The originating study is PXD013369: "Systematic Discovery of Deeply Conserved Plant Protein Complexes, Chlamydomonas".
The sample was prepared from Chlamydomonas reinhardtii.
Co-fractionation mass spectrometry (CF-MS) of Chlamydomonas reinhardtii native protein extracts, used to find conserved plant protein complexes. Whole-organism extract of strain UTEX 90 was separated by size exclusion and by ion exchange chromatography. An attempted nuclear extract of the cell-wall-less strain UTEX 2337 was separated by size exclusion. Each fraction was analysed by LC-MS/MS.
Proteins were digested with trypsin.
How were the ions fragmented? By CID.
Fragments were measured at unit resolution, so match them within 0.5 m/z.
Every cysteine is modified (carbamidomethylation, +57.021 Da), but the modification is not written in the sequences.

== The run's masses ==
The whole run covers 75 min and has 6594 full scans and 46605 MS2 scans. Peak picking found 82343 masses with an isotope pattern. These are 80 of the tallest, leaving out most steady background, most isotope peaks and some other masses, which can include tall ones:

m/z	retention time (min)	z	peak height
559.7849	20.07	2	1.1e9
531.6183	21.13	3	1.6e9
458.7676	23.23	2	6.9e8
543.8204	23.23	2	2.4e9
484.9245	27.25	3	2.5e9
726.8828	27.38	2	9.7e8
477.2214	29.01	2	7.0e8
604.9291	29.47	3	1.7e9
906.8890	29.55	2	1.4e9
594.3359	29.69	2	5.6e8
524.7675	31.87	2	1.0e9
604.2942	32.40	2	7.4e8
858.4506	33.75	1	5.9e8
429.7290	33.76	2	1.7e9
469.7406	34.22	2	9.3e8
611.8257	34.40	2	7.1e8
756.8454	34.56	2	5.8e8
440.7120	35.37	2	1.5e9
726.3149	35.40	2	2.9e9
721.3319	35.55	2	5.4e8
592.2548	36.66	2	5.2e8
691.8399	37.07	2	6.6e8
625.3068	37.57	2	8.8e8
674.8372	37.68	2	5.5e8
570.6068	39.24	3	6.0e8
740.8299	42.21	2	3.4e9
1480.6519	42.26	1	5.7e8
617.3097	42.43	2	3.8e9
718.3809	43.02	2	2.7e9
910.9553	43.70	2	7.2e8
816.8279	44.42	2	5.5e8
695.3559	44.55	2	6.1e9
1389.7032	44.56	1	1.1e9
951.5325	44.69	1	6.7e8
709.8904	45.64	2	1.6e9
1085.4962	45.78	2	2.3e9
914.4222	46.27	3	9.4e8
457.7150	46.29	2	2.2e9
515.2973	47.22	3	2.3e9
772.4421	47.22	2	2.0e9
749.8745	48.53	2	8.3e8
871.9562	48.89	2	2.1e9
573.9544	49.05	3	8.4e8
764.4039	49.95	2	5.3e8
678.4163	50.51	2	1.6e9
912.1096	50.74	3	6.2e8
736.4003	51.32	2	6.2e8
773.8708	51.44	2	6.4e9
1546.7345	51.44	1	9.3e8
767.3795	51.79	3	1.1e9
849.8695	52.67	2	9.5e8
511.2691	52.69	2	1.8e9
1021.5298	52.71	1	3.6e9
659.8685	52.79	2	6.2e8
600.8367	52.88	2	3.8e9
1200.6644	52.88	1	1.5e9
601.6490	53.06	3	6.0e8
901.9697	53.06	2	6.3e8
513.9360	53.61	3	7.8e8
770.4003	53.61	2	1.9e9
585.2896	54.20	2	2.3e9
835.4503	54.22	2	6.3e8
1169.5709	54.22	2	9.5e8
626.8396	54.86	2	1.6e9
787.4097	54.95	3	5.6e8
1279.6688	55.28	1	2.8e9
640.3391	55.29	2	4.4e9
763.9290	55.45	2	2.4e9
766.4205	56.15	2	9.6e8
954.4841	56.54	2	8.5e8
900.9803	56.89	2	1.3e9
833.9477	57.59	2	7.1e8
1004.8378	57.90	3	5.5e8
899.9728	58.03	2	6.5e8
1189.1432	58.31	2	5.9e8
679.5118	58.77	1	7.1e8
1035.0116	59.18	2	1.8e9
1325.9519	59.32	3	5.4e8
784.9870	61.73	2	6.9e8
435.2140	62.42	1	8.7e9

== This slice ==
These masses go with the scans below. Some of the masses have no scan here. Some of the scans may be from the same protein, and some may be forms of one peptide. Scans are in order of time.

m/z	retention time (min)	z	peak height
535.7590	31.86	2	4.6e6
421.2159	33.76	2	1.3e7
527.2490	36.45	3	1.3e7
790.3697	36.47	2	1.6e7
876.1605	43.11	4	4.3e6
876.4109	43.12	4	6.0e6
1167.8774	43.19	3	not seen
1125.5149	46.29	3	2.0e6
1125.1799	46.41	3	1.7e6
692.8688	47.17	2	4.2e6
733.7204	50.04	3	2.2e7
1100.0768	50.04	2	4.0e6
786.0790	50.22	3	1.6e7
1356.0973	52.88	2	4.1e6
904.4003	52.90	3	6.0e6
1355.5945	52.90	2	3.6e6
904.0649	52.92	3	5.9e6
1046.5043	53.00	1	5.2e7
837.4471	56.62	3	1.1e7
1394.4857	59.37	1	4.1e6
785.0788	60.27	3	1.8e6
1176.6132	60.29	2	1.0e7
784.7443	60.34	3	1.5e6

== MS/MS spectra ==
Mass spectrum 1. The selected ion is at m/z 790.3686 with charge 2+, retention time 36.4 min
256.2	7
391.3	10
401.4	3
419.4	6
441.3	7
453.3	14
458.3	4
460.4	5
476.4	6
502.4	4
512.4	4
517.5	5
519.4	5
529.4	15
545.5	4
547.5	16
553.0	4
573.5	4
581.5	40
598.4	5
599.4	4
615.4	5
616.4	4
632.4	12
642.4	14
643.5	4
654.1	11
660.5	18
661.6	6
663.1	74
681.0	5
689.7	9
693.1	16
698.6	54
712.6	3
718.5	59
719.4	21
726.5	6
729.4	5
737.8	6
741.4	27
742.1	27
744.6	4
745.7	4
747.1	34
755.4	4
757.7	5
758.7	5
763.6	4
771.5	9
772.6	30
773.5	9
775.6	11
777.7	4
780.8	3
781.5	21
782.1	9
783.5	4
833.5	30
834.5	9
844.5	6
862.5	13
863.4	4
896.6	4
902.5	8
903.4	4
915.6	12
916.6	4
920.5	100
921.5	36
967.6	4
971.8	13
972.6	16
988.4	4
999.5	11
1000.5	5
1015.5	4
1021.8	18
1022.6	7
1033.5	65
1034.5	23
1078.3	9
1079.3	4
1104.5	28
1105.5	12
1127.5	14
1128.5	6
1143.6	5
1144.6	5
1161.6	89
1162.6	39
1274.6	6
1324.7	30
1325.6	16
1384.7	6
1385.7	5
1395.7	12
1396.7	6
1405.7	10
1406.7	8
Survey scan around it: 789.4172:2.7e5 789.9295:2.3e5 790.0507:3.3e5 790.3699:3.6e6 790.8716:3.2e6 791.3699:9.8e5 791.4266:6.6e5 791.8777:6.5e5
Ions assigned:
m/z 453.3: y_3 +FMR
m/z 718.5: y_5 +HQ
m/z 833.5: y_6 +D
m/z 920.5: y_7 +S
m/z 1033.5: y_8 +L
m/z 1104.5: y_9 +A
m/z 1161.6: y_10 +G
m/z 1324.7: y_11 +Y
m/z 663.1: y_11++
m/z 1395.7: y_12 +A
m/z 698.6: y_12++
m/z 747.1: y_13++ +P
m/z 256.2: b_3 +SPA
m/z 419.4: b_4 +Y
m/z 476.4: b_5 +G
m/z 547.5: b_6 +A
m/z 660.5: b_7 +L
m/z 862.5: b_9 +SD
m/z 999.5: b_10 +H
m/z 1127.5: b_11 +Q
m/z 1274.6: b_12 +F
m/z 1405.7: b_13 +M
m/z 902.5: y_7-H2O
m/z 1015.5: y_8-H2O
m/z 1143.6: y_10-H2O
m/z 458.3: b_5-H2O
m/z 529.4: b_6-H2O
m/z 642.4: b_7-H2O
m/z 729.4: b_8-H2O
m/z 844.5: b_9-H2O
m/z 391.3: a_4
m/z 519.4: a_6
m/z 581.5: y_4 or y_10++
m/z 781.5: prec-H2O++
m/z 643.5: b_7-H2O 13C
m/z 661.6: b_7 13C
m/z 719.4: y_5 13C
m/z 834.5: y_6 13C
m/z 863.4: b_9 13C
m/z 921.5: y_7 13C
m/z 1000.5: b_10 13C
m/z 1034.5: y_8 13C
m/z 1105.5: y_9 13C
m/z 1128.5: b_11 13C
m/z 1162.6: y_10 13C
m/z 1325.6: y_11 13C
m/z 1396.7: y_12 13C
m/z 1406.7: b_13 13C
Candidate peptides:
  SPAYGALSDHQFMR - 99%

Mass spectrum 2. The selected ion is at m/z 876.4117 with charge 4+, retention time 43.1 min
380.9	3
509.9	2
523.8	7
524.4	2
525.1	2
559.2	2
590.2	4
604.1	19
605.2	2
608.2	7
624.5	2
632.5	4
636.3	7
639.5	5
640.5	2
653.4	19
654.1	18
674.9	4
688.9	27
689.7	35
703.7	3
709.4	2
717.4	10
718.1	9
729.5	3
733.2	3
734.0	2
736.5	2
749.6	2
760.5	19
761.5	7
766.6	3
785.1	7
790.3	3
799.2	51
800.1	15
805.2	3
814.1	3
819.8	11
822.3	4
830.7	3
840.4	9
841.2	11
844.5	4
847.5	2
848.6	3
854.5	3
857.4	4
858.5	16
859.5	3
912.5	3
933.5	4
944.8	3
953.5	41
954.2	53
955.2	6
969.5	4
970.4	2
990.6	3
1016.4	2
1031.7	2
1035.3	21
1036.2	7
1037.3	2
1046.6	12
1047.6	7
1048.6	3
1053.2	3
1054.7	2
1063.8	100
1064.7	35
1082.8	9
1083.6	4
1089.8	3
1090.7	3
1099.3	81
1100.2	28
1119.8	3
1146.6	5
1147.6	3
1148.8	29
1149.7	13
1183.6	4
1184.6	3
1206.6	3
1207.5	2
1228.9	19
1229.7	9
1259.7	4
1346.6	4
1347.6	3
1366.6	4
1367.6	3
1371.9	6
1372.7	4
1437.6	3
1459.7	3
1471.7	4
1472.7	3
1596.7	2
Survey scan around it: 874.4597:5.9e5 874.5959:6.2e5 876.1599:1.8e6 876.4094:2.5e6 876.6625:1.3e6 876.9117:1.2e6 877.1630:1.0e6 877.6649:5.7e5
Ions assigned:
m/z 760.5: y_6
m/z 990.6: y_8 +DD
m/z 1259.7: y_11 +GIV
m/z 1471.7: y_13 +PD
m/z 840.4: y_15++ +AH
m/z 953.5: y_17++ +PE
m/z 1035.3: y_18++ +Y
m/z 1063.8: y_19++ +G
m/z 1099.3: y_20++ +A
m/z 1148.8: y_21++ +V
m/z 1228.9: y_22++ +C
m/z 819.8: y_22+++
m/z 1082.8: y_29+++
m/z 729.5: b_6
m/z 933.5: b_8 +FG
m/z 1046.6: b_9 +I
m/z 1206.6: b_10 +C
m/z 653.4: b_11++ +V
m/z 688.9: b_12++ +A
m/z 717.4: b_13++ +G
m/z 1596.7: b_14 +Y
m/z 799.2: b_14++
m/z 847.5: b_15++ +P
m/z 604.1: b_10++ or y_16+++
m/z 858.5: b_7-H2O or y_7-NH3
m/z 761.5: y_6 13C
m/z 1047.6: b_9 13C
m/z 1207.5: b_10 13C
m/z 1472.7: y_13 13C
Candidate peptides:
  KQHGDYFGICVAGYPEAHPDGIVDDPEQMKK selected as M+1 - 99%

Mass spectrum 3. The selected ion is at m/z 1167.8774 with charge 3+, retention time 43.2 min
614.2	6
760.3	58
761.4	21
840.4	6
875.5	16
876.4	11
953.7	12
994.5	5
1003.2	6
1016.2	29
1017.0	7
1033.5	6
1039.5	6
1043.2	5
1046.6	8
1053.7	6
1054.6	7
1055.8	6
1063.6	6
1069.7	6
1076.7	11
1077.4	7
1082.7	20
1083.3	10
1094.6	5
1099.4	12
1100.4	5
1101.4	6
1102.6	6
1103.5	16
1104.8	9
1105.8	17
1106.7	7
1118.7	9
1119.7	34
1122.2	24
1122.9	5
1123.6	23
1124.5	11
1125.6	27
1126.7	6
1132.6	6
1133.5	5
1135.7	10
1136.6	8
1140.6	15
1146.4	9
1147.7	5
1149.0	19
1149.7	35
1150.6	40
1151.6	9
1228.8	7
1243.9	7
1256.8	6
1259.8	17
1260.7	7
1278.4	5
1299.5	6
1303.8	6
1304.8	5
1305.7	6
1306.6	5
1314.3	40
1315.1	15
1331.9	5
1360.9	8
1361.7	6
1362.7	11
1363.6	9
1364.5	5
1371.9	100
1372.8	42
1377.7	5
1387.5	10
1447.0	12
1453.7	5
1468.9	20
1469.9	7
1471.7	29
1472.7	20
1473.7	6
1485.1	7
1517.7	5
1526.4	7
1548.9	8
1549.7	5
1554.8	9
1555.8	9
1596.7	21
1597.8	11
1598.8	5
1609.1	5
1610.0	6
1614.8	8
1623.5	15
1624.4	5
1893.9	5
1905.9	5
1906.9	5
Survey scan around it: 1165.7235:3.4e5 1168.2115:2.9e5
Ions assigned:
m/z 760.3: y_6
m/z 875.5: y_7 +D
m/z 1259.8: y_11
m/z 1471.7: y_13 +PD
m/z 840.4: y_15++ +AH
m/z 1905.9: y_17 +PE
m/z 953.7: y_17++
m/z 1063.6: y_19++ +GY
m/z 1099.4: y_20++ +A
m/z 1149.0: y_21++ +V
m/z 1228.8: y_22++ +C
m/z 1387.5: y_25++ +FGI
m/z 1468.9: y_26++ +Y
m/z 1526.4: y_27++ +D
m/z 1554.8: y_28++ +G
m/z 1623.5: y_29++ +H
m/z 1082.7: y_29+++
m/z 1125.6: y_30+++ +Q
m/z 1046.6: b_9
m/z 1305.7: b_11 +CV
m/z 1596.7: b_14 +AGY
m/z 1893.9: b_17 +PEA
m/z 1016.2: b_18++ +H
m/z 1122.2: b_20++ +PD
m/z 1150.6: b_21++ +G
m/z 1256.8: b_23++ +IV
m/z 1314.3: b_24++ +D
m/z 1371.9: b_25++ +D
m/z 1548.9: b_28++ +PEQ
m/z 1453.7: y_13-H2O
m/z 1362.7: b_25-H2O++
m/z 1076.7: b_29+++ or y_29-H2O+++
m/z 761.4: y_6 13C
m/z 1260.7: y_11 13C
m/z 1306.6: b_11 13C
m/z 1472.7: y_13 13C
m/z 1597.8: b_14 13C
m/z 1906.9: y_17 13C
Candidate peptides:
  KQHGDYFGICVAGYPEAHPDGIVDDPEQMKK - 99%

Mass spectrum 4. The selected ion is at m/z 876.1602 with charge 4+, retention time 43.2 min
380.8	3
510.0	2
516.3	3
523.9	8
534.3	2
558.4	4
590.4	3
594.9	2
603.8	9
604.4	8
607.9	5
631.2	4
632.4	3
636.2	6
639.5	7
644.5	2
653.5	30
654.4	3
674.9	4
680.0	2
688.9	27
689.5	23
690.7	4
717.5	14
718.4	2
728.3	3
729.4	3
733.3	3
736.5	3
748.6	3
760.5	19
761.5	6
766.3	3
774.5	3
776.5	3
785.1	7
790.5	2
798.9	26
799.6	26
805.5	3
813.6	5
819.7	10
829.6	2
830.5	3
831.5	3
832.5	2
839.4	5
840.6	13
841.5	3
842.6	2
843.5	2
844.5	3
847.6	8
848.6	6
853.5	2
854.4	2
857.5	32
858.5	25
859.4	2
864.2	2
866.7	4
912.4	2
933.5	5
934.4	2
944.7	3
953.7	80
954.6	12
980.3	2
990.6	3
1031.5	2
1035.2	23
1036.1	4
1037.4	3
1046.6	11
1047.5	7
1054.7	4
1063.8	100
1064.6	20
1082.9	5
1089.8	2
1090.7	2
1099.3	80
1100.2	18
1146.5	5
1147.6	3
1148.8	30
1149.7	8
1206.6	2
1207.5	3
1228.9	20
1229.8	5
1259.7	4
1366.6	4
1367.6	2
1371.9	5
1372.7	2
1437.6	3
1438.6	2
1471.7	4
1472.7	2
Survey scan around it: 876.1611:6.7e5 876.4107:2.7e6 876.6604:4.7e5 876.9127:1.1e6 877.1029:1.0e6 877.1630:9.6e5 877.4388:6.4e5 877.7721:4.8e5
Same neutral mass as scan 3, at another charge and at about the same time. The peaks in common include scan 3's y_11, y_13, y_15++, y_17++, y_19++, y_20++, y_21++ and y_22++.
Ions assigned:
m/z 534.3: y_4
m/z 760.5: y_6 +PE
m/z 1259.7: y_11
m/z 1471.7: y_13 +PD
m/z 840.6: y_15++ +AH
m/z 953.7: y_17++ +PE
m/z 1035.2: y_18++ +Y
m/z 1063.8: y_19++ +G
m/z 1099.3: y_20++ +A
m/z 1148.8: y_21++ +V
m/z 1228.9: y_22++ +C
m/z 819.7: y_22+++
m/z 933.5: b_8
m/z 1046.6: b_9 +I
m/z 523.9: b_9++
m/z 1206.6: b_10 +C
m/z 653.5: b_11++ +V
m/z 688.9: b_12++ +A
m/z 717.5: b_13++ +G
m/z 798.9: b_14++ +Y
m/z 603.8: b_10++ or y_16+++
m/z 857.5: y_23+++ or y_7-H2O
m/z 761.5: y_6 13C
m/z 934.4: b_8 13C
m/z 1047.5: b_9 13C
m/z 1472.7: y_13 13C
Candidate peptides:
  KQHGDYFGICVAGYPEAHPDGIVDDPEQMKK - 99%

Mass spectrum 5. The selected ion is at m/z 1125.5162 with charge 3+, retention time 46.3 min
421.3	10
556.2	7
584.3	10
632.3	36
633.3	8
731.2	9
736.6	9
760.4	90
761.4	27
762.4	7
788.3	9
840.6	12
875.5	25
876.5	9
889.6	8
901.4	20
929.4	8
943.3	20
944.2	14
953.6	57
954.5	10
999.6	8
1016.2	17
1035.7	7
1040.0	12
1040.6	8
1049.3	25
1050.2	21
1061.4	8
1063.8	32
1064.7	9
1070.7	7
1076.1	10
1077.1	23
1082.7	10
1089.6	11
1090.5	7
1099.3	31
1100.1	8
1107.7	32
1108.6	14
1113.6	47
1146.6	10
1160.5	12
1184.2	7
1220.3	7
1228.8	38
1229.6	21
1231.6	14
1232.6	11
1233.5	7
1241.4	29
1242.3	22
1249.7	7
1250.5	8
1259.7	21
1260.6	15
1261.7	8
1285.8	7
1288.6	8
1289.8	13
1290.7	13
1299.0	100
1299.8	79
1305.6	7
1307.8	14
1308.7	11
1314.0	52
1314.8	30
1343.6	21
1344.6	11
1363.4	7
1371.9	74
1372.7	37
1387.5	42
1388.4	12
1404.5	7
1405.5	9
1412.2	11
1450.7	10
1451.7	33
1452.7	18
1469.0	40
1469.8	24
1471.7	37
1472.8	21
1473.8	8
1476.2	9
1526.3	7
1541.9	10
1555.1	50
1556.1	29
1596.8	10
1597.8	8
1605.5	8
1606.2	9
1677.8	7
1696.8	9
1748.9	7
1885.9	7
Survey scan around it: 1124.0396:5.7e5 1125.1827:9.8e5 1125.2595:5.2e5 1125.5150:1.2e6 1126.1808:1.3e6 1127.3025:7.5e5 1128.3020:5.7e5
Ions assigned:
m/z 760.4: y_6
m/z 875.5: y_7 +D
m/z 1089.6: y_9 +VD
m/z 1259.7: y_11 +GI
m/z 1471.7: y_13 +PD
m/z 736.6: y_13++
m/z 840.6: y_15++ +AH
m/z 953.6: y_17++ +PE
m/z 1063.8: y_19++ +GY
m/z 1099.3: y_20++ +A
m/z 1228.8: y_22++ +CV
m/z 1314.0: y_24++ +GI
m/z 1387.5: y_25++ +F
m/z 1469.0: y_26++ +Y
m/z 1526.3: y_27++ +D
m/z 1555.1: y_28++ +G
m/z 1082.7: y_29+++ +H
m/z 1305.6: b_12
m/z 1250.5: b_23++
m/z 1307.8: b_24++ +D
m/z 421.3: b_4-NH3
m/z 584.3: b_5-NH3
m/z 731.2: b_6-NH3
m/z 788.3: b_7-NH3
m/z 901.4: b_8-NH3
m/z 1061.4: b_9-NH3
m/z 1160.5: b_10-NH3
m/z 1231.6: b_11-NH3
m/z 1288.6: b_12-NH3
m/z 1450.7: b_13-H2O
m/z 1451.7: b_13-NH3
m/z 1677.8: b_15-NH3
m/z 1748.9: b_16-NH3
m/z 1885.9: b_17-NH3
m/z 1605.5: b_29-H2O++
m/z 761.4: y_6 13C
m/z 876.5: y_7 13C
m/z 1090.5: y_9 13C
m/z 1232.6: b_11-NH3 13C
m/z 1260.6: y_11 13C
m/z 1452.7: b_13-NH3 13C
m/z 1472.8: y_13 13C
Candidate peptides:
  QHGDYFGICVAGYPEAHPDGIVDDPEQMKK selected as M+1 - 95%
  Q(deam)HGDYFGICVAGYPEAHPDGIVDDPEQMKK - 5%

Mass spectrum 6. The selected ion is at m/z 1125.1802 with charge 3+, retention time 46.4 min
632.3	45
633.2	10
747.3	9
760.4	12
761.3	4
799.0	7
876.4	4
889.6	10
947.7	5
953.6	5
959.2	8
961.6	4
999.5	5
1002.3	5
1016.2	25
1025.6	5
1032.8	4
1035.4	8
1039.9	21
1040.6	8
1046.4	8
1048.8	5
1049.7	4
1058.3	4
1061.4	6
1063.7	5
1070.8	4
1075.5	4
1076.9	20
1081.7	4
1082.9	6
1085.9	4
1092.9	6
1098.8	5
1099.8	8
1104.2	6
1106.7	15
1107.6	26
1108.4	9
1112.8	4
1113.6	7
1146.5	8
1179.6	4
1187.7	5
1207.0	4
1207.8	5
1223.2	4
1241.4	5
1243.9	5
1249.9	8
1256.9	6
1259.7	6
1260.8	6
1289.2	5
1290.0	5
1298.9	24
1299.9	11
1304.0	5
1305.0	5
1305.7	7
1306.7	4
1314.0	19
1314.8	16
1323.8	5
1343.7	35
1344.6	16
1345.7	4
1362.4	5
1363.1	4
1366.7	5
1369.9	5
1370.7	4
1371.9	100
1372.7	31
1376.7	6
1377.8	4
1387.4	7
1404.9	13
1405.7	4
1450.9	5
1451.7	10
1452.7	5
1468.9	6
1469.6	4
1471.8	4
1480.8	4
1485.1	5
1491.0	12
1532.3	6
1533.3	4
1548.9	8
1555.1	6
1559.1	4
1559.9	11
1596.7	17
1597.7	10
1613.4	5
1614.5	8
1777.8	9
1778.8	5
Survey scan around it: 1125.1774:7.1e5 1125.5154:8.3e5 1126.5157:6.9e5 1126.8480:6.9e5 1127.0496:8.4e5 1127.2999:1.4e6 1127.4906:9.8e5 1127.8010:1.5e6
Relative to scan 3, this peptide measures about 128.09 Da lighter. Recurring here: that scan's b_11, b_14, b_18++, b_25++ and b_28++. Shifted by that mass, divided by the ion's charge: scan 3's y_6 to 632.3 (y_5 here), y_7 to 747.3 (y_6 here), y_13 to 1343.7 (y_12 here), y_17 to 1777.8 (y_16 here), y_17++ to 889.6 (y_16++ here).
Ions assigned:
m/z 632.3: y_5
m/z 747.3: y_6 +D
m/z 1343.7: y_12
m/z 1480.8: y_13 +H
m/z 1777.8: y_16 +PEA
m/z 889.6: y_16++
m/z 999.5: y_18++ +GY
m/z 1035.4: y_19++ +A
m/z 1249.9: y_23++
m/z 1404.9: y_25++ +YF
m/z 1491.0: y_27++ +GD
m/z 1039.9: y_28+++ +H
m/z 876.4: b_7
m/z 1305.7: b_11
m/z 1376.7: b_12 +A
m/z 1596.7: b_14 +GY
m/z 1016.2: b_18++
m/z 1371.9: b_25++
m/z 1548.9: b_28++ +PEQ
m/z 1314.0: b_24++ or y_24-H2O++
m/z 633.2: y_5 13C
m/z 1306.7: b_11 13C
m/z 1344.6: y_12 13C
m/z 1377.8: b_12 13C
m/z 1597.7: b_14 13C
m/z 1778.8: y_16 13C
Candidate peptides:
  KQHGDYFGICVAGYPEAHPDGIVDDPEQMK - 99%

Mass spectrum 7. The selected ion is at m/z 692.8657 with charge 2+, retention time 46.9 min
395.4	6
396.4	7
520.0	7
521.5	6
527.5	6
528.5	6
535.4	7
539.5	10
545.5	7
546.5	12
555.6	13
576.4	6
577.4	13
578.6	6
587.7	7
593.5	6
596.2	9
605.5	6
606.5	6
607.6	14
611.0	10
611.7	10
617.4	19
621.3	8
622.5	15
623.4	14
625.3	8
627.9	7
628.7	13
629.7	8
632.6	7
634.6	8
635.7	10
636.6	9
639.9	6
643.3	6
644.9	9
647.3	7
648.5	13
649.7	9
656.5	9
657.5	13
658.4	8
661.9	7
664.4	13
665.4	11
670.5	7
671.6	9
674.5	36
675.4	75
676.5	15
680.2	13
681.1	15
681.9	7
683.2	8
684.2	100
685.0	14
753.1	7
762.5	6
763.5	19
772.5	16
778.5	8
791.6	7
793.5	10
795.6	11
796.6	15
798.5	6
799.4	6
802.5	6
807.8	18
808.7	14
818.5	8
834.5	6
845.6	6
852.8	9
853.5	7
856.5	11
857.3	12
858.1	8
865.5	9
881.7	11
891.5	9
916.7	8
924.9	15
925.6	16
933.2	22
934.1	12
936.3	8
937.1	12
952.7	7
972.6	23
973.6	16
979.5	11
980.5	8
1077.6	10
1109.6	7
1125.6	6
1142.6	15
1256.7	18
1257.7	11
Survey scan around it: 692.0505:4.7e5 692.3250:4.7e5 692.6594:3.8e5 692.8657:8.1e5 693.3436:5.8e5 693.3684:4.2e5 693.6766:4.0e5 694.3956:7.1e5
Ions assigned:
m/z 793.5: y_7
m/z 979.5: y_8 +W
m/z 1142.6: y_9 +Y
m/z 1256.7: y_10 +N
m/z 778.5: b_6
m/z 891.5: b_7 +I
m/z 684.2: prec-H2O++
m/z 980.5: y_8 13C
m/z 1257.7: y_10 13C
Candidate peptides:
  KNYWADIAYLK - 90%

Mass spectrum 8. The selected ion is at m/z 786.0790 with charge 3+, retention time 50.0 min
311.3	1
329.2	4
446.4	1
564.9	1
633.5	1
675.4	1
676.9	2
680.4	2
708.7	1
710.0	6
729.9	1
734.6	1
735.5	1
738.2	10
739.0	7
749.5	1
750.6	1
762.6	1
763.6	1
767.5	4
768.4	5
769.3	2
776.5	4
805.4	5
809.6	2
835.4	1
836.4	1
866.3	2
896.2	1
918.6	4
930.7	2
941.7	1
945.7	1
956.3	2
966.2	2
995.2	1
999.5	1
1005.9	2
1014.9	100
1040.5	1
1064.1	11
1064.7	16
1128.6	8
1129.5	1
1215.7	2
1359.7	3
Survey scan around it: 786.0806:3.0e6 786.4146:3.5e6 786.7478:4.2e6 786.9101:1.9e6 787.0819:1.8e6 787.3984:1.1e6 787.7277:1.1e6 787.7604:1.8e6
Ions assigned:
m/z 918.6: y_8
m/z 966.2: y_18++
m/z 1014.9: y_19++ +P
m/z 676.9: y_19+++
m/z 1064.1: y_20++ +V
m/z 710.0: y_20+++
m/z 329.2: b_3 +TKV
Candidate peptides:
  TKVPAEISDALEAIKDNDEAVK - 90%

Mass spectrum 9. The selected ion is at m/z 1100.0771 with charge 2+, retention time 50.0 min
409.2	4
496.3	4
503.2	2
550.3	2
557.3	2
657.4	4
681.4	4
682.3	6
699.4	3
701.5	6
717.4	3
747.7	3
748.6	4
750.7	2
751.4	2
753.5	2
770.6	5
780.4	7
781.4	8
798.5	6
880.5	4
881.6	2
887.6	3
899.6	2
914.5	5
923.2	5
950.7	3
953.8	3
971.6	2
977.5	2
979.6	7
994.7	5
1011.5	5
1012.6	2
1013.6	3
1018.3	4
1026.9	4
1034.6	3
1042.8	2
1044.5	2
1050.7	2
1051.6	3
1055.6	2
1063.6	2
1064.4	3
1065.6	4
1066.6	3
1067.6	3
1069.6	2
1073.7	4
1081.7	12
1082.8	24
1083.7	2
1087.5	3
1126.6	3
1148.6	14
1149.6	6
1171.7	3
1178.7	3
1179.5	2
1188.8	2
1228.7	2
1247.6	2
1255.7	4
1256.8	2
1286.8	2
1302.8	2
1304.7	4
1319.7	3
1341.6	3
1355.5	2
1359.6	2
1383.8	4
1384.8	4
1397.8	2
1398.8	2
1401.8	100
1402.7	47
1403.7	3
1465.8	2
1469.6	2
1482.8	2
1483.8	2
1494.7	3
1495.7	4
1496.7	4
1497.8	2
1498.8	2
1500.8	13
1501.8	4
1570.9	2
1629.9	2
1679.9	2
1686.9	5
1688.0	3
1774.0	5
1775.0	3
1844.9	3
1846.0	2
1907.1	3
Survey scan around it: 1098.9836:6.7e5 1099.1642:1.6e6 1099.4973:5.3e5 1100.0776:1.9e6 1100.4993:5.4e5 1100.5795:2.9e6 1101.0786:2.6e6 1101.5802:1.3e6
Ions assigned:
m/z 503.2: y_4
m/z 717.4: y_6 +TL
m/z 880.5: y_7 +Y
m/z 1011.5: y_8 +M
m/z 1148.6: y_9 +H
m/z 1247.6: y_10 +V
m/z 1304.7: y_11 +G
m/z 1401.8: y_12 +P
m/z 701.5: y_12++
m/z 1500.8: y_13 +V
m/z 1629.9: y_14 +E
m/z 1686.9: y_15 +G
m/z 1774.0: y_16 +S
m/z 1844.9: y_17 +A
m/z 979.6: y_18++ +L
m/z 798.5: b_8
m/z 1051.6: b_11 +PGV
m/z 1188.8: b_12 +H
m/z 1319.7: b_13 +M
m/z 1286.8: y_11-H2O
m/z 1383.8: y_12-H2O
m/z 409.2: b_4-NH3
m/z 496.3: b_5-NH3
m/z 681.4: b_7-H2O
m/z 682.3: b_7-NH3
m/z 780.4: b_8-H2O
m/z 781.4: b_8-NH3
m/z 1034.6: b_11-NH3
m/z 1171.7: b_12-NH3
m/z 1302.8: b_13-NH3
m/z 1465.8: b_14-NH3
m/z 1679.9: b_16-NH3
m/z 1907.1: b_18-NH3
m/z 770.6: a_8
m/z 881.6: y_7 13C
m/z 1012.6: y_8 13C
m/z 1149.6: y_9 13C
m/z 1402.7: y_12 13C
m/z 1501.8: y_13 13C
m/z 1688.0: y_15 13C
m/z 1775.0: y_16 13C
m/z 1846.0: y_17 13C
Candidate peptides:
  QLLASGEVPGVHMYTLNLEK - 99%

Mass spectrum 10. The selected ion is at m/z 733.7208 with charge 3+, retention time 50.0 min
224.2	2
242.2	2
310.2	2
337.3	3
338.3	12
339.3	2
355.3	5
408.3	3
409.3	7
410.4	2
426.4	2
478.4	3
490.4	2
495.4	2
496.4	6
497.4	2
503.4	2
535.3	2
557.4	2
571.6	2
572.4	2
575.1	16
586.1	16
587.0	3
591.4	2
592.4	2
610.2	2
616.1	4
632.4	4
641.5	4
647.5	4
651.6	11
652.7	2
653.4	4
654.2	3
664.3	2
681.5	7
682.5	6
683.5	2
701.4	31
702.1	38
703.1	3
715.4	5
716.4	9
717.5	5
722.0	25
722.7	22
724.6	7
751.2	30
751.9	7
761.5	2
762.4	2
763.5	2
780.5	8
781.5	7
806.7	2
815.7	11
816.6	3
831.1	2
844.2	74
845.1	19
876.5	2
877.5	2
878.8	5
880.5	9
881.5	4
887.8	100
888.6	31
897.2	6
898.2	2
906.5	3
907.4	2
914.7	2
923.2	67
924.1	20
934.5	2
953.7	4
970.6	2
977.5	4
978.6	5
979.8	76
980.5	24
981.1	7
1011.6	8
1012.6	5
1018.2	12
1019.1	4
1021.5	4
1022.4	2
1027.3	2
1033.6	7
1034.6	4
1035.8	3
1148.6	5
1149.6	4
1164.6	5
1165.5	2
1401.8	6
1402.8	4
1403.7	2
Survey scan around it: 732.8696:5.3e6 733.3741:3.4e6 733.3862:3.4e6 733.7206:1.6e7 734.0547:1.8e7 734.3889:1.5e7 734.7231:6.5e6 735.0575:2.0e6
Same neutral mass as scan 9, in a different charge state and at about the same time. The peaks in common include scan 9's y_4, y_7, y_8, y_9, y_12, y_12++ and y_18++.
Ions assigned:
m/z 503.4: y_4
m/z 880.5: y_7 +YTL
m/z 1011.6: y_8 +M
m/z 1148.6: y_9 +H
m/z 575.1: y_9++
m/z 1401.8: y_12 +PGV
m/z 701.4: y_12++
m/z 751.2: y_13++ +V
m/z 815.7: y_14++ +E
m/z 844.2: y_15++ +G
m/z 887.8: y_16++ +S
m/z 923.2: y_17++ +A
m/z 979.8: y_18++ +L
m/z 242.2: b_2 +QL
m/z 355.3: b_3 +L
m/z 426.4: b_4 +A
m/z 224.2: b_2-H2O
m/z 337.3: b_3-H2O
m/z 338.3: b_3-NH3
m/z 408.3: b_4-H2O
m/z 409.3: b_4-NH3
m/z 496.4: b_5-NH3
m/z 681.5: b_7-H2O
m/z 780.5: b_8-H2O
m/z 877.5: b_9-H2O
m/z 1033.6: b_11-H2O
m/z 651.6: b_13-H2O++
m/z 1018.2: b_19-H2O++
m/z 586.1: b_12-H2O++ or y_16-H2O+++
m/z 410.4: b_4-NH3 13C
m/z 497.4: b_5-NH3 13C
m/z 881.5: y_7 13C
m/z 1012.6: y_8 13C
m/z 1149.6: y_9 13C
m/z 1402.8: y_12 13C
Candidate peptides:
  QLLASGEVPGVHMYTLNLEK - 99%

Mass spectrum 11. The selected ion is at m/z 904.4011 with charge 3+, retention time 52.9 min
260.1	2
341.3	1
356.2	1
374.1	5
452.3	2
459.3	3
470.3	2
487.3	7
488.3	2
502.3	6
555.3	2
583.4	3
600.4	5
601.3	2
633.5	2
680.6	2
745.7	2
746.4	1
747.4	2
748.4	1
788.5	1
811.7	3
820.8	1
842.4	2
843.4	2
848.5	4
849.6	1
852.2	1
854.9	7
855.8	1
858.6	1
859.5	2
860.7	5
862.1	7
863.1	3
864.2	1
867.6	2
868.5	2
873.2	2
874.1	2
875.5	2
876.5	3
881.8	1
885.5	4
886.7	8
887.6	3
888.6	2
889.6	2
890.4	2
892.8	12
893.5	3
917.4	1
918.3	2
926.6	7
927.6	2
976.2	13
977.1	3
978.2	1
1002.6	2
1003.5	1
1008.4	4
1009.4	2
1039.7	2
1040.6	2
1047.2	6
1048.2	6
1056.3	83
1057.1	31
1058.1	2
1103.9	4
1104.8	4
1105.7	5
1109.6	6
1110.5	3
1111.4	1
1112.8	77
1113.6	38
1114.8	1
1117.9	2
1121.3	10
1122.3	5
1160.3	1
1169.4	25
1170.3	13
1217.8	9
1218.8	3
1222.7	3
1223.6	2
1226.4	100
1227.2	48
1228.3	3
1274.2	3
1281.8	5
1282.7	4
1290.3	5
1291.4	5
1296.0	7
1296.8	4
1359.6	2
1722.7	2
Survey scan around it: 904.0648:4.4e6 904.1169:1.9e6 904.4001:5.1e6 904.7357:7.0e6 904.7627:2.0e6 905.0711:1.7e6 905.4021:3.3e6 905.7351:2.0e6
Ions assigned:
m/z 502.3: y_4
m/z 747.4: y_6 +NM
m/z 848.5: y_7 +T
m/z 1008.4: y_8 +C
m/z 1109.6: y_9 +T
m/z 1222.7: y_10 +L
m/z 811.7: y_13++ +MMH
m/z 862.1: y_14++ +T
m/z 926.6: y_15++ +E
m/z 976.2: y_16++ +V
m/z 1056.3: y_17++ +C
m/z 1112.8: y_18++ +I
m/z 1169.4: y_19++ +L
m/z 1226.4: y_20++ +N
m/z 1290.3: y_21++ +Q
m/z 374.1: b_3 +MQN
m/z 487.3: b_4 +L
m/z 600.4: b_5 +I
m/z 859.5: b_7 +CV
m/z 1039.7: b_17++
m/z 583.4: b_5-NH3
m/z 459.3: a_4
m/z 488.3: b_4 13C
m/z 601.3: b_5 13C
m/z 748.4: y_6 13C
m/z 849.6: y_7 13C
m/z 1009.4: y_8 13C
m/z 1110.5: y_9 13C
m/z 1223.6: y_10 13C
Candidate peptides:
  MQNLICVETMMHLTCTNMPEEK selected as M+1 - 99%

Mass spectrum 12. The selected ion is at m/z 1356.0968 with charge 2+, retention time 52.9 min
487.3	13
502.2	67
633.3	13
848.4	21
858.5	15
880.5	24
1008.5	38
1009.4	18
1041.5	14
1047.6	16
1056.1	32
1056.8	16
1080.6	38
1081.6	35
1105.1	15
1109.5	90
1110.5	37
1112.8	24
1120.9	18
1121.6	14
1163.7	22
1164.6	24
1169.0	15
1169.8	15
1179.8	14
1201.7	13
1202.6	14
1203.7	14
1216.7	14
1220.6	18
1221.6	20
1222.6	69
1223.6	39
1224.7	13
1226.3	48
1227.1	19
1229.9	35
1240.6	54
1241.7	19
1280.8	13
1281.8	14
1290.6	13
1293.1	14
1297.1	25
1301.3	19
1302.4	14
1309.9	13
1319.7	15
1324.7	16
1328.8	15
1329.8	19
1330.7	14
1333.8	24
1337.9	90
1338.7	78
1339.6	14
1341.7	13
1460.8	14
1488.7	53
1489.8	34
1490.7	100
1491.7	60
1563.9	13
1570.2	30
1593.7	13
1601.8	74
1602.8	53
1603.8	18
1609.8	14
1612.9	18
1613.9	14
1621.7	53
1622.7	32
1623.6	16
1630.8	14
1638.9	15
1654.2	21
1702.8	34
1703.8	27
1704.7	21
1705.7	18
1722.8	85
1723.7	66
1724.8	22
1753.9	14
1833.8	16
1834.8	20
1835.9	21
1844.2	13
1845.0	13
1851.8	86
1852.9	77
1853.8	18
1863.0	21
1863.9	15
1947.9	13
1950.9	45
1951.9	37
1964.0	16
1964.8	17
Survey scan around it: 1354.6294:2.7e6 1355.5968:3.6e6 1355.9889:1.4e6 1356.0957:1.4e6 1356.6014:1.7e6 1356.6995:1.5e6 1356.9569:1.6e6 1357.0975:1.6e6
Ions assigned:
m/z 502.2: y_4
m/z 633.3: y_5 +M
m/z 848.4: y_7 +TN
m/z 1008.5: y_8 +C
m/z 1109.5: y_9 +T
m/z 1222.6: y_10 +L
m/z 1490.7: y_12 +MH
m/z 1621.7: y_13 +M
m/z 1722.8: y_14 +T
m/z 1851.8: y_15 +E
m/z 1950.9: y_16 +V
m/z 1056.1: y_17++ +C
m/z 1112.8: y_18++ +I
m/z 1226.3: y_20++ +NL
m/z 487.3: b_4
m/z 1220.6: b_10
m/z 1488.7: b_12 +MH
m/z 1601.8: b_13 +L
m/z 1702.8: b_14 +T
m/z 1863.0: b_15 +C
m/z 1964.0: b_16 +T
m/z 1341.7: y_11-H2O
m/z 1833.8: y_15-H2O
m/z 1202.6: b_10-H2O
m/z 1460.8: a_12
m/z 1009.4: y_8 13C
m/z 1110.5: y_9 13C
m/z 1223.6: y_10 13C
m/z 1489.8: b_12 13C
m/z 1491.7: y_12 13C
m/z 1602.8: b_13 13C
m/z 1622.7: y_13 13C
m/z 1703.8: b_14 13C
m/z 1723.7: y_14 13C
m/z 1852.9: y_15 13C
m/z 1863.9: b_15 13C
m/z 1951.9: y_16 13C
m/z 1964.8: b_16 13C
Candidate peptides:
  MQNLICVETMMHLTCTNMPEEK selected as M+1 - 99%

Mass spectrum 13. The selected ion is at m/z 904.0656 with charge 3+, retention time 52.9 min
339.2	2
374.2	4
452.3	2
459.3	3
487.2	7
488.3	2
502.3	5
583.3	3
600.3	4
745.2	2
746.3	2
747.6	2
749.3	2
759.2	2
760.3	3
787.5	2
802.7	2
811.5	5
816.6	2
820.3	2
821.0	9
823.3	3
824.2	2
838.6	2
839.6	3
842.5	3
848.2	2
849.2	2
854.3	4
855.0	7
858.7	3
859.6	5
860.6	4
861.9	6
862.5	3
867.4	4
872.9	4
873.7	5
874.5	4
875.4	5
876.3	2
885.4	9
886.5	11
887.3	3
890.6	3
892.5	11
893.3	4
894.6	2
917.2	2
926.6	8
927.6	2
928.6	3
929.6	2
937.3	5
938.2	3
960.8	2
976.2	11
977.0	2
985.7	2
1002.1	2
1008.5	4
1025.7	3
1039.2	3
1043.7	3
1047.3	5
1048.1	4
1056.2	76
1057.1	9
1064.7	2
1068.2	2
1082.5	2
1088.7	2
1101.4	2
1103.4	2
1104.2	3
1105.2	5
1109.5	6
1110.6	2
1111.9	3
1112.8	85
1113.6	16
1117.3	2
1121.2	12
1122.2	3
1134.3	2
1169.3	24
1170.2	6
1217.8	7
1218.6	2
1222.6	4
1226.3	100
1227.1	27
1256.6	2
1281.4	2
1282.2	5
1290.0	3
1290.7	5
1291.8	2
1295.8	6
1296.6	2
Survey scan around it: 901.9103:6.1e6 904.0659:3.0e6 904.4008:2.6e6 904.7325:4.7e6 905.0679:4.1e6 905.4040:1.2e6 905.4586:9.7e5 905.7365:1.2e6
Ions assigned:
m/z 502.3: y_4
m/z 1008.5: y_8
m/z 1109.5: y_9 +T
m/z 1222.6: y_10 +L
m/z 926.6: y_15++
m/z 976.2: y_16++ +V
m/z 1056.2: y_17++ +C
m/z 1112.8: y_18++ +I
m/z 1169.3: y_19++ +L
m/z 1226.3: y_20++ +N
m/z 487.2: b_4
m/z 600.3: b_5 +I
m/z 760.3: b_6 +C
m/z 859.6: b_7 +V
m/z 488.3: b_4 13C
m/z 1110.6: y_9 13C
Candidate peptides:
  MQNLICVETMMHLTCTNMPEEK - 99%

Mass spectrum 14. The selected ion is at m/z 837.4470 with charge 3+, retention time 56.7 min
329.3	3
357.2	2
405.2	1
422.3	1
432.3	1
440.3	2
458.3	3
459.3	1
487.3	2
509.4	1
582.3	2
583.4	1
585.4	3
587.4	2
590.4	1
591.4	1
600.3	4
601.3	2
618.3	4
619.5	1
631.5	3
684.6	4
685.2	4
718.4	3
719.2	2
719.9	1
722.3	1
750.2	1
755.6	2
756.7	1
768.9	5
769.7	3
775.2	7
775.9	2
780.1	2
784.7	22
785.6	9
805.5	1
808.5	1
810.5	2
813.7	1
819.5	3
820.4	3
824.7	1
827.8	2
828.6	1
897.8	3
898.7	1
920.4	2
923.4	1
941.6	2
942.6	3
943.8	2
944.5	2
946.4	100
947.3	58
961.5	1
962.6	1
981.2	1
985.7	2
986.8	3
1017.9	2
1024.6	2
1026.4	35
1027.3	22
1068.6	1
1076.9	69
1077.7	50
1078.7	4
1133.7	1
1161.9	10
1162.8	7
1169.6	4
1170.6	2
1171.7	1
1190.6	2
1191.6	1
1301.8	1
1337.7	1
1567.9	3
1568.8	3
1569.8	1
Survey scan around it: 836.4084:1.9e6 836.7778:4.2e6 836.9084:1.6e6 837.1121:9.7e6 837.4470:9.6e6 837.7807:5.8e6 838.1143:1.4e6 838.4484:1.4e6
Ions assigned:
m/z 1169.6: y_10
m/z 585.4: y_10++
m/z 1567.9: y_14
m/z 784.7: y_14++
m/z 897.8: y_16++ +IL
m/z 946.4: y_17++ +P
m/z 1026.4: y_18++ +C
m/z 684.6: y_18+++
m/z 1076.9: y_19++ +T
m/z 718.4: y_19+++
m/z 1161.9: y_21++ +GI
m/z 357.2: b_4
m/z 458.3: b_5 +T
m/z 618.3: b_6 +C
m/z 600.3: b_6-H2O
m/z 1190.6: b_12-H2O
m/z 329.3: a_4
m/z 459.3: b_5 13C
m/z 601.3: b_6-H2O 13C
m/z 619.5: b_6 13C
m/z 1170.6: y_10 13C
m/z 1191.6: b_12-H2O 13C
m/z 1568.8: y_14 13C
Candidate peptides:
  SVGITCPILPGIMPIMTYGGFKR selected as M+2 - 90%

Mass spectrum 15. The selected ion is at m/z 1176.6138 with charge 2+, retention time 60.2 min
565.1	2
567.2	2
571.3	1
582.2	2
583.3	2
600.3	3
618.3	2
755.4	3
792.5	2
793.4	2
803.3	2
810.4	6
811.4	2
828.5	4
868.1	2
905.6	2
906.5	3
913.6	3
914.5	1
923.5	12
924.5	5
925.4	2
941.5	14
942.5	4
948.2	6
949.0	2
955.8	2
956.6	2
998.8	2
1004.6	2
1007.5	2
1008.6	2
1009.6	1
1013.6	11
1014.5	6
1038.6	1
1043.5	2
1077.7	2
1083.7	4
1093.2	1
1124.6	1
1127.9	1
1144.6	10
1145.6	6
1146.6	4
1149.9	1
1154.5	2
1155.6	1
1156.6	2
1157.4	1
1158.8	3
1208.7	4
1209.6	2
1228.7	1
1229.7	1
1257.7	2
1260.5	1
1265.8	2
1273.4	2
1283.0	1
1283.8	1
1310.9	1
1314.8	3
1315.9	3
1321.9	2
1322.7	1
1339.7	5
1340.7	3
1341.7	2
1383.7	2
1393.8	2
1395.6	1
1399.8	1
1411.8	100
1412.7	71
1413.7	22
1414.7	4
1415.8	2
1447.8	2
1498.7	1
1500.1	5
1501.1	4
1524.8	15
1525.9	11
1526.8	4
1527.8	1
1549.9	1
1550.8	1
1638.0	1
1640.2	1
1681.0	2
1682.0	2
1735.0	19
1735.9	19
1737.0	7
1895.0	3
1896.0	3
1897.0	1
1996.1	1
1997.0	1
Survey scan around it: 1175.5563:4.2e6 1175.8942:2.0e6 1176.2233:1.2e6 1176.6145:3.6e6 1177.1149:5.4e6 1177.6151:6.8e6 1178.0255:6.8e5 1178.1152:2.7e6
Ions assigned:
m/z 803.3: y_7
m/z 1013.6: y_9 +PI
m/z 1144.6: y_10 +M
m/z 1314.8: y_12 +GI
m/z 1411.8: y_13 +P
m/z 1524.8: y_14 +L
m/z 1735.0: y_16 +PI
m/z 868.1: y_16++
m/z 1895.0: y_17 +C
m/z 948.2: y_17++
m/z 1083.7: y_20++ +GIT
m/z 618.3: b_6
m/z 828.5: b_8 +PI
m/z 941.5: b_9 +L
m/z 1208.7: b_12 +PGI
m/z 1339.7: b_13 +M
m/z 600.3: b_6-H2O
m/z 810.4: b_8-H2O
m/z 923.5: b_9-H2O
m/z 1077.7: b_11-H2O
m/z 913.6: a_9
m/z 811.4: b_8-H2O 13C
m/z 942.5: b_9 13C
m/z 1014.5: y_9 13C
m/z 1145.6: y_10 13C
m/z 1209.6: b_12 13C
m/z 1340.7: b_13 13C
m/z 1412.7: y_13 13C
m/z 1525.9: y_14 13C
m/z 1735.9: y_16 13C
m/z 1896.0: y_17 13C
Candidate peptides:
  SVGITCPILPGIMPIMTYGGFK - 99%

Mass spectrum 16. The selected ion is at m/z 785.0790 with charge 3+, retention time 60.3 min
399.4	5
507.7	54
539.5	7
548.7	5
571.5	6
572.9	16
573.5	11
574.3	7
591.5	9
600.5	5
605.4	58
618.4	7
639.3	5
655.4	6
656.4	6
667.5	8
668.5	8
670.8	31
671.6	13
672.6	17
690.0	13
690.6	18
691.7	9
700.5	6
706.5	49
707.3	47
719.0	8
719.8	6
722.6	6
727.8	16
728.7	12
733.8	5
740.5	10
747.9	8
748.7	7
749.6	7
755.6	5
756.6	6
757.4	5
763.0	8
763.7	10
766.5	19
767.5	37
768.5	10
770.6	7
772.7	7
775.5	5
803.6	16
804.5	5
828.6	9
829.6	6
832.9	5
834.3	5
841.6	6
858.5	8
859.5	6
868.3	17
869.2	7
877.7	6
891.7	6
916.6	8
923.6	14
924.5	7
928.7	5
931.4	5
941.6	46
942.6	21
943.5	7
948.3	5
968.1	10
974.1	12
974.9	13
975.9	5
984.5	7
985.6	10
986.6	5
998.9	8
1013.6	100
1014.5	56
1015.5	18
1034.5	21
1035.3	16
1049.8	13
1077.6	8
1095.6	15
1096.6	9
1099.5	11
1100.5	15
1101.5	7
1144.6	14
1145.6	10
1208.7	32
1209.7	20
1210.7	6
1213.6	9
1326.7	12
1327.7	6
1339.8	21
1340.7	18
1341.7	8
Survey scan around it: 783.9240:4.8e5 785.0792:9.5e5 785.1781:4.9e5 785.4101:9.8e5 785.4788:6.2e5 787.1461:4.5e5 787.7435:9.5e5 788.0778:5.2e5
Ions assigned:
m/z 916.6: y_8
m/z 1013.6: y_9 +P
m/z 1144.6: y_10 +M
m/z 572.9: y_10++
m/z 706.5: y_13++ +PGI
m/z 763.0: y_14++ +L
m/z 868.3: y_16++ +PI
m/z 618.4: b_6
m/z 828.6: b_8 +PI
m/z 941.6: b_9 +L
m/z 1095.6: b_11 +PG
m/z 1208.7: b_12 +I
m/z 1339.8: b_13 +M
m/z 670.8: b_13++
m/z 719.0: b_14++ +P
m/z 775.5: b_15++ +I
m/z 891.7: b_17++ +MT
m/z 655.4: y_6-NH3
m/z 923.6: b_9-H2O
m/z 1077.6: b_11-H2O
m/z 766.5: b_15-H2O++
m/z 829.6: b_8 13C
m/z 924.5: b_9-H2O 13C
m/z 942.6: b_9 13C
m/z 1014.5: y_9 13C
m/z 1096.6: b_11 13C
m/z 1145.6: y_10 13C
m/z 1209.7: b_12 13C
m/z 1340.7: b_13 13C
Candidate peptides:
  SVGITCPILPGIMPIMTYGGFK selected as M+1 - 99%

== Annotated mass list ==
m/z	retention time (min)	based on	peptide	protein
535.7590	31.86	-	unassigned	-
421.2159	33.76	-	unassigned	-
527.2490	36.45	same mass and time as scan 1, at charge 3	SPAYGALSDHQFMR	methylenetetrahydrofolate reductase (NADH) (A0A2K3DA10)
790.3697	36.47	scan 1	SPAYGALSDHQFMR	methylenetetrahydrofolate reductase (NADH) (A0A2K3DA10)
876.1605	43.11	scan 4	KQHGDYFGICVAGYPEAHPDGIVDDPEQMKK	methylenetetrahydrofolate reductase (NADH) (A0A2K3DA10)
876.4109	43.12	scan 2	KQHGDYFGICVAGYPEAHPDGIVDDPEQMKK selected as M+1	methylenetetrahydrofolate reductase (NADH) (A0A2K3DA10)
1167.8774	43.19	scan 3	KQHGDYFGICVAGYPEAHPDGIVDDPEQMKK	methylenetetrahydrofolate reductase (NADH) (A0A2K3DA10)
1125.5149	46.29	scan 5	QHGDYFGICVAGYPEAHPDGIVDDPEQMKK selected as M+1	methylenetetrahydrofolate reductase (NADH) (A0A2K3DA10)
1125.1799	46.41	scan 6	KQHGDYFGICVAGYPEAHPDGIVDDPEQMK	methylenetetrahydrofolate reductase (NADH) (A0A2K3DA10)
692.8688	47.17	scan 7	KNYWADIAYLK	methylenetetrahydrofolate reductase (NADH) (A0A2K3DA10)
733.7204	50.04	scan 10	QLLASGEVPGVHMYTLNLEK	methylenetetrahydrofolate reductase (NADH) (A0A2K3DA10)
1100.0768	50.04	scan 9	QLLASGEVPGVHMYTLNLEK	methylenetetrahydrofolate reductase (NADH) (A0A2K3DA10)
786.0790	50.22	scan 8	TKVPAEISDALEAIKDNDEAVK	methylenetetrahydrofolate reductase (NADH) (A0A2K3DA10)
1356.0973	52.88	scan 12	MQNLICVETMMHLTCTNMPEEK selected as M+1	methylenetetrahydrofolate reductase (NADH) (A0A2K3DA10)
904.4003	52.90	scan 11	MQNLICVETMMHLTCTNMPEEK selected as M+1	methylenetetrahydrofolate reductase (NADH) (A0A2K3DA10)
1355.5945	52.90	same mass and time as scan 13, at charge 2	MQNLICVETMMHLTCTNMPEEK	methylenetetrahydrofolate reductase (NADH) (A0A2K3DA10)
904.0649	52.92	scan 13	MQNLICVETMMHLTCTNMPEEK	methylenetetrahydrofolate reductase (NADH) (A0A2K3DA10)
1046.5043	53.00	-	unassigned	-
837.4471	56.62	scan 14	SVGITCPILPGIMPIMTYGGFKR selected as M+2	methylenetetrahydrofolate reductase (NADH) (A0A2K3DA10)
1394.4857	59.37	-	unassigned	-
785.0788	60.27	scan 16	SVGITCPILPGIMPIMTYGGFK selected as M+1	methylenetetrahydrofolate reductase (NADH) (A0A2K3DA10)
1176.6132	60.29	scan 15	SVGITCPILPGIMPIMTYGGFK	methylenetetrahydrofolate reductase (NADH) (A0A2K3DA10)
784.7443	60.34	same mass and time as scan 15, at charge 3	SVGITCPILPGIMPIMTYGGFK	methylenetetrahydrofolate reductase (NADH) (A0A2K3DA10)

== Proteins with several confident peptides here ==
- Scans 1, 2, 3, 4, 5, 6, 7, 8, 9, 10, 11, 12, 13, 14, 15 and 16: 10 peptides of methylenetetrahydrofolate reductase (NADH) (CHLRE_10g433600v5, A0A2K3DA10). These scans cover residues 70-91, 140-180, 210-232, 239-260, 273-292 and 361-374 of its 600 residues.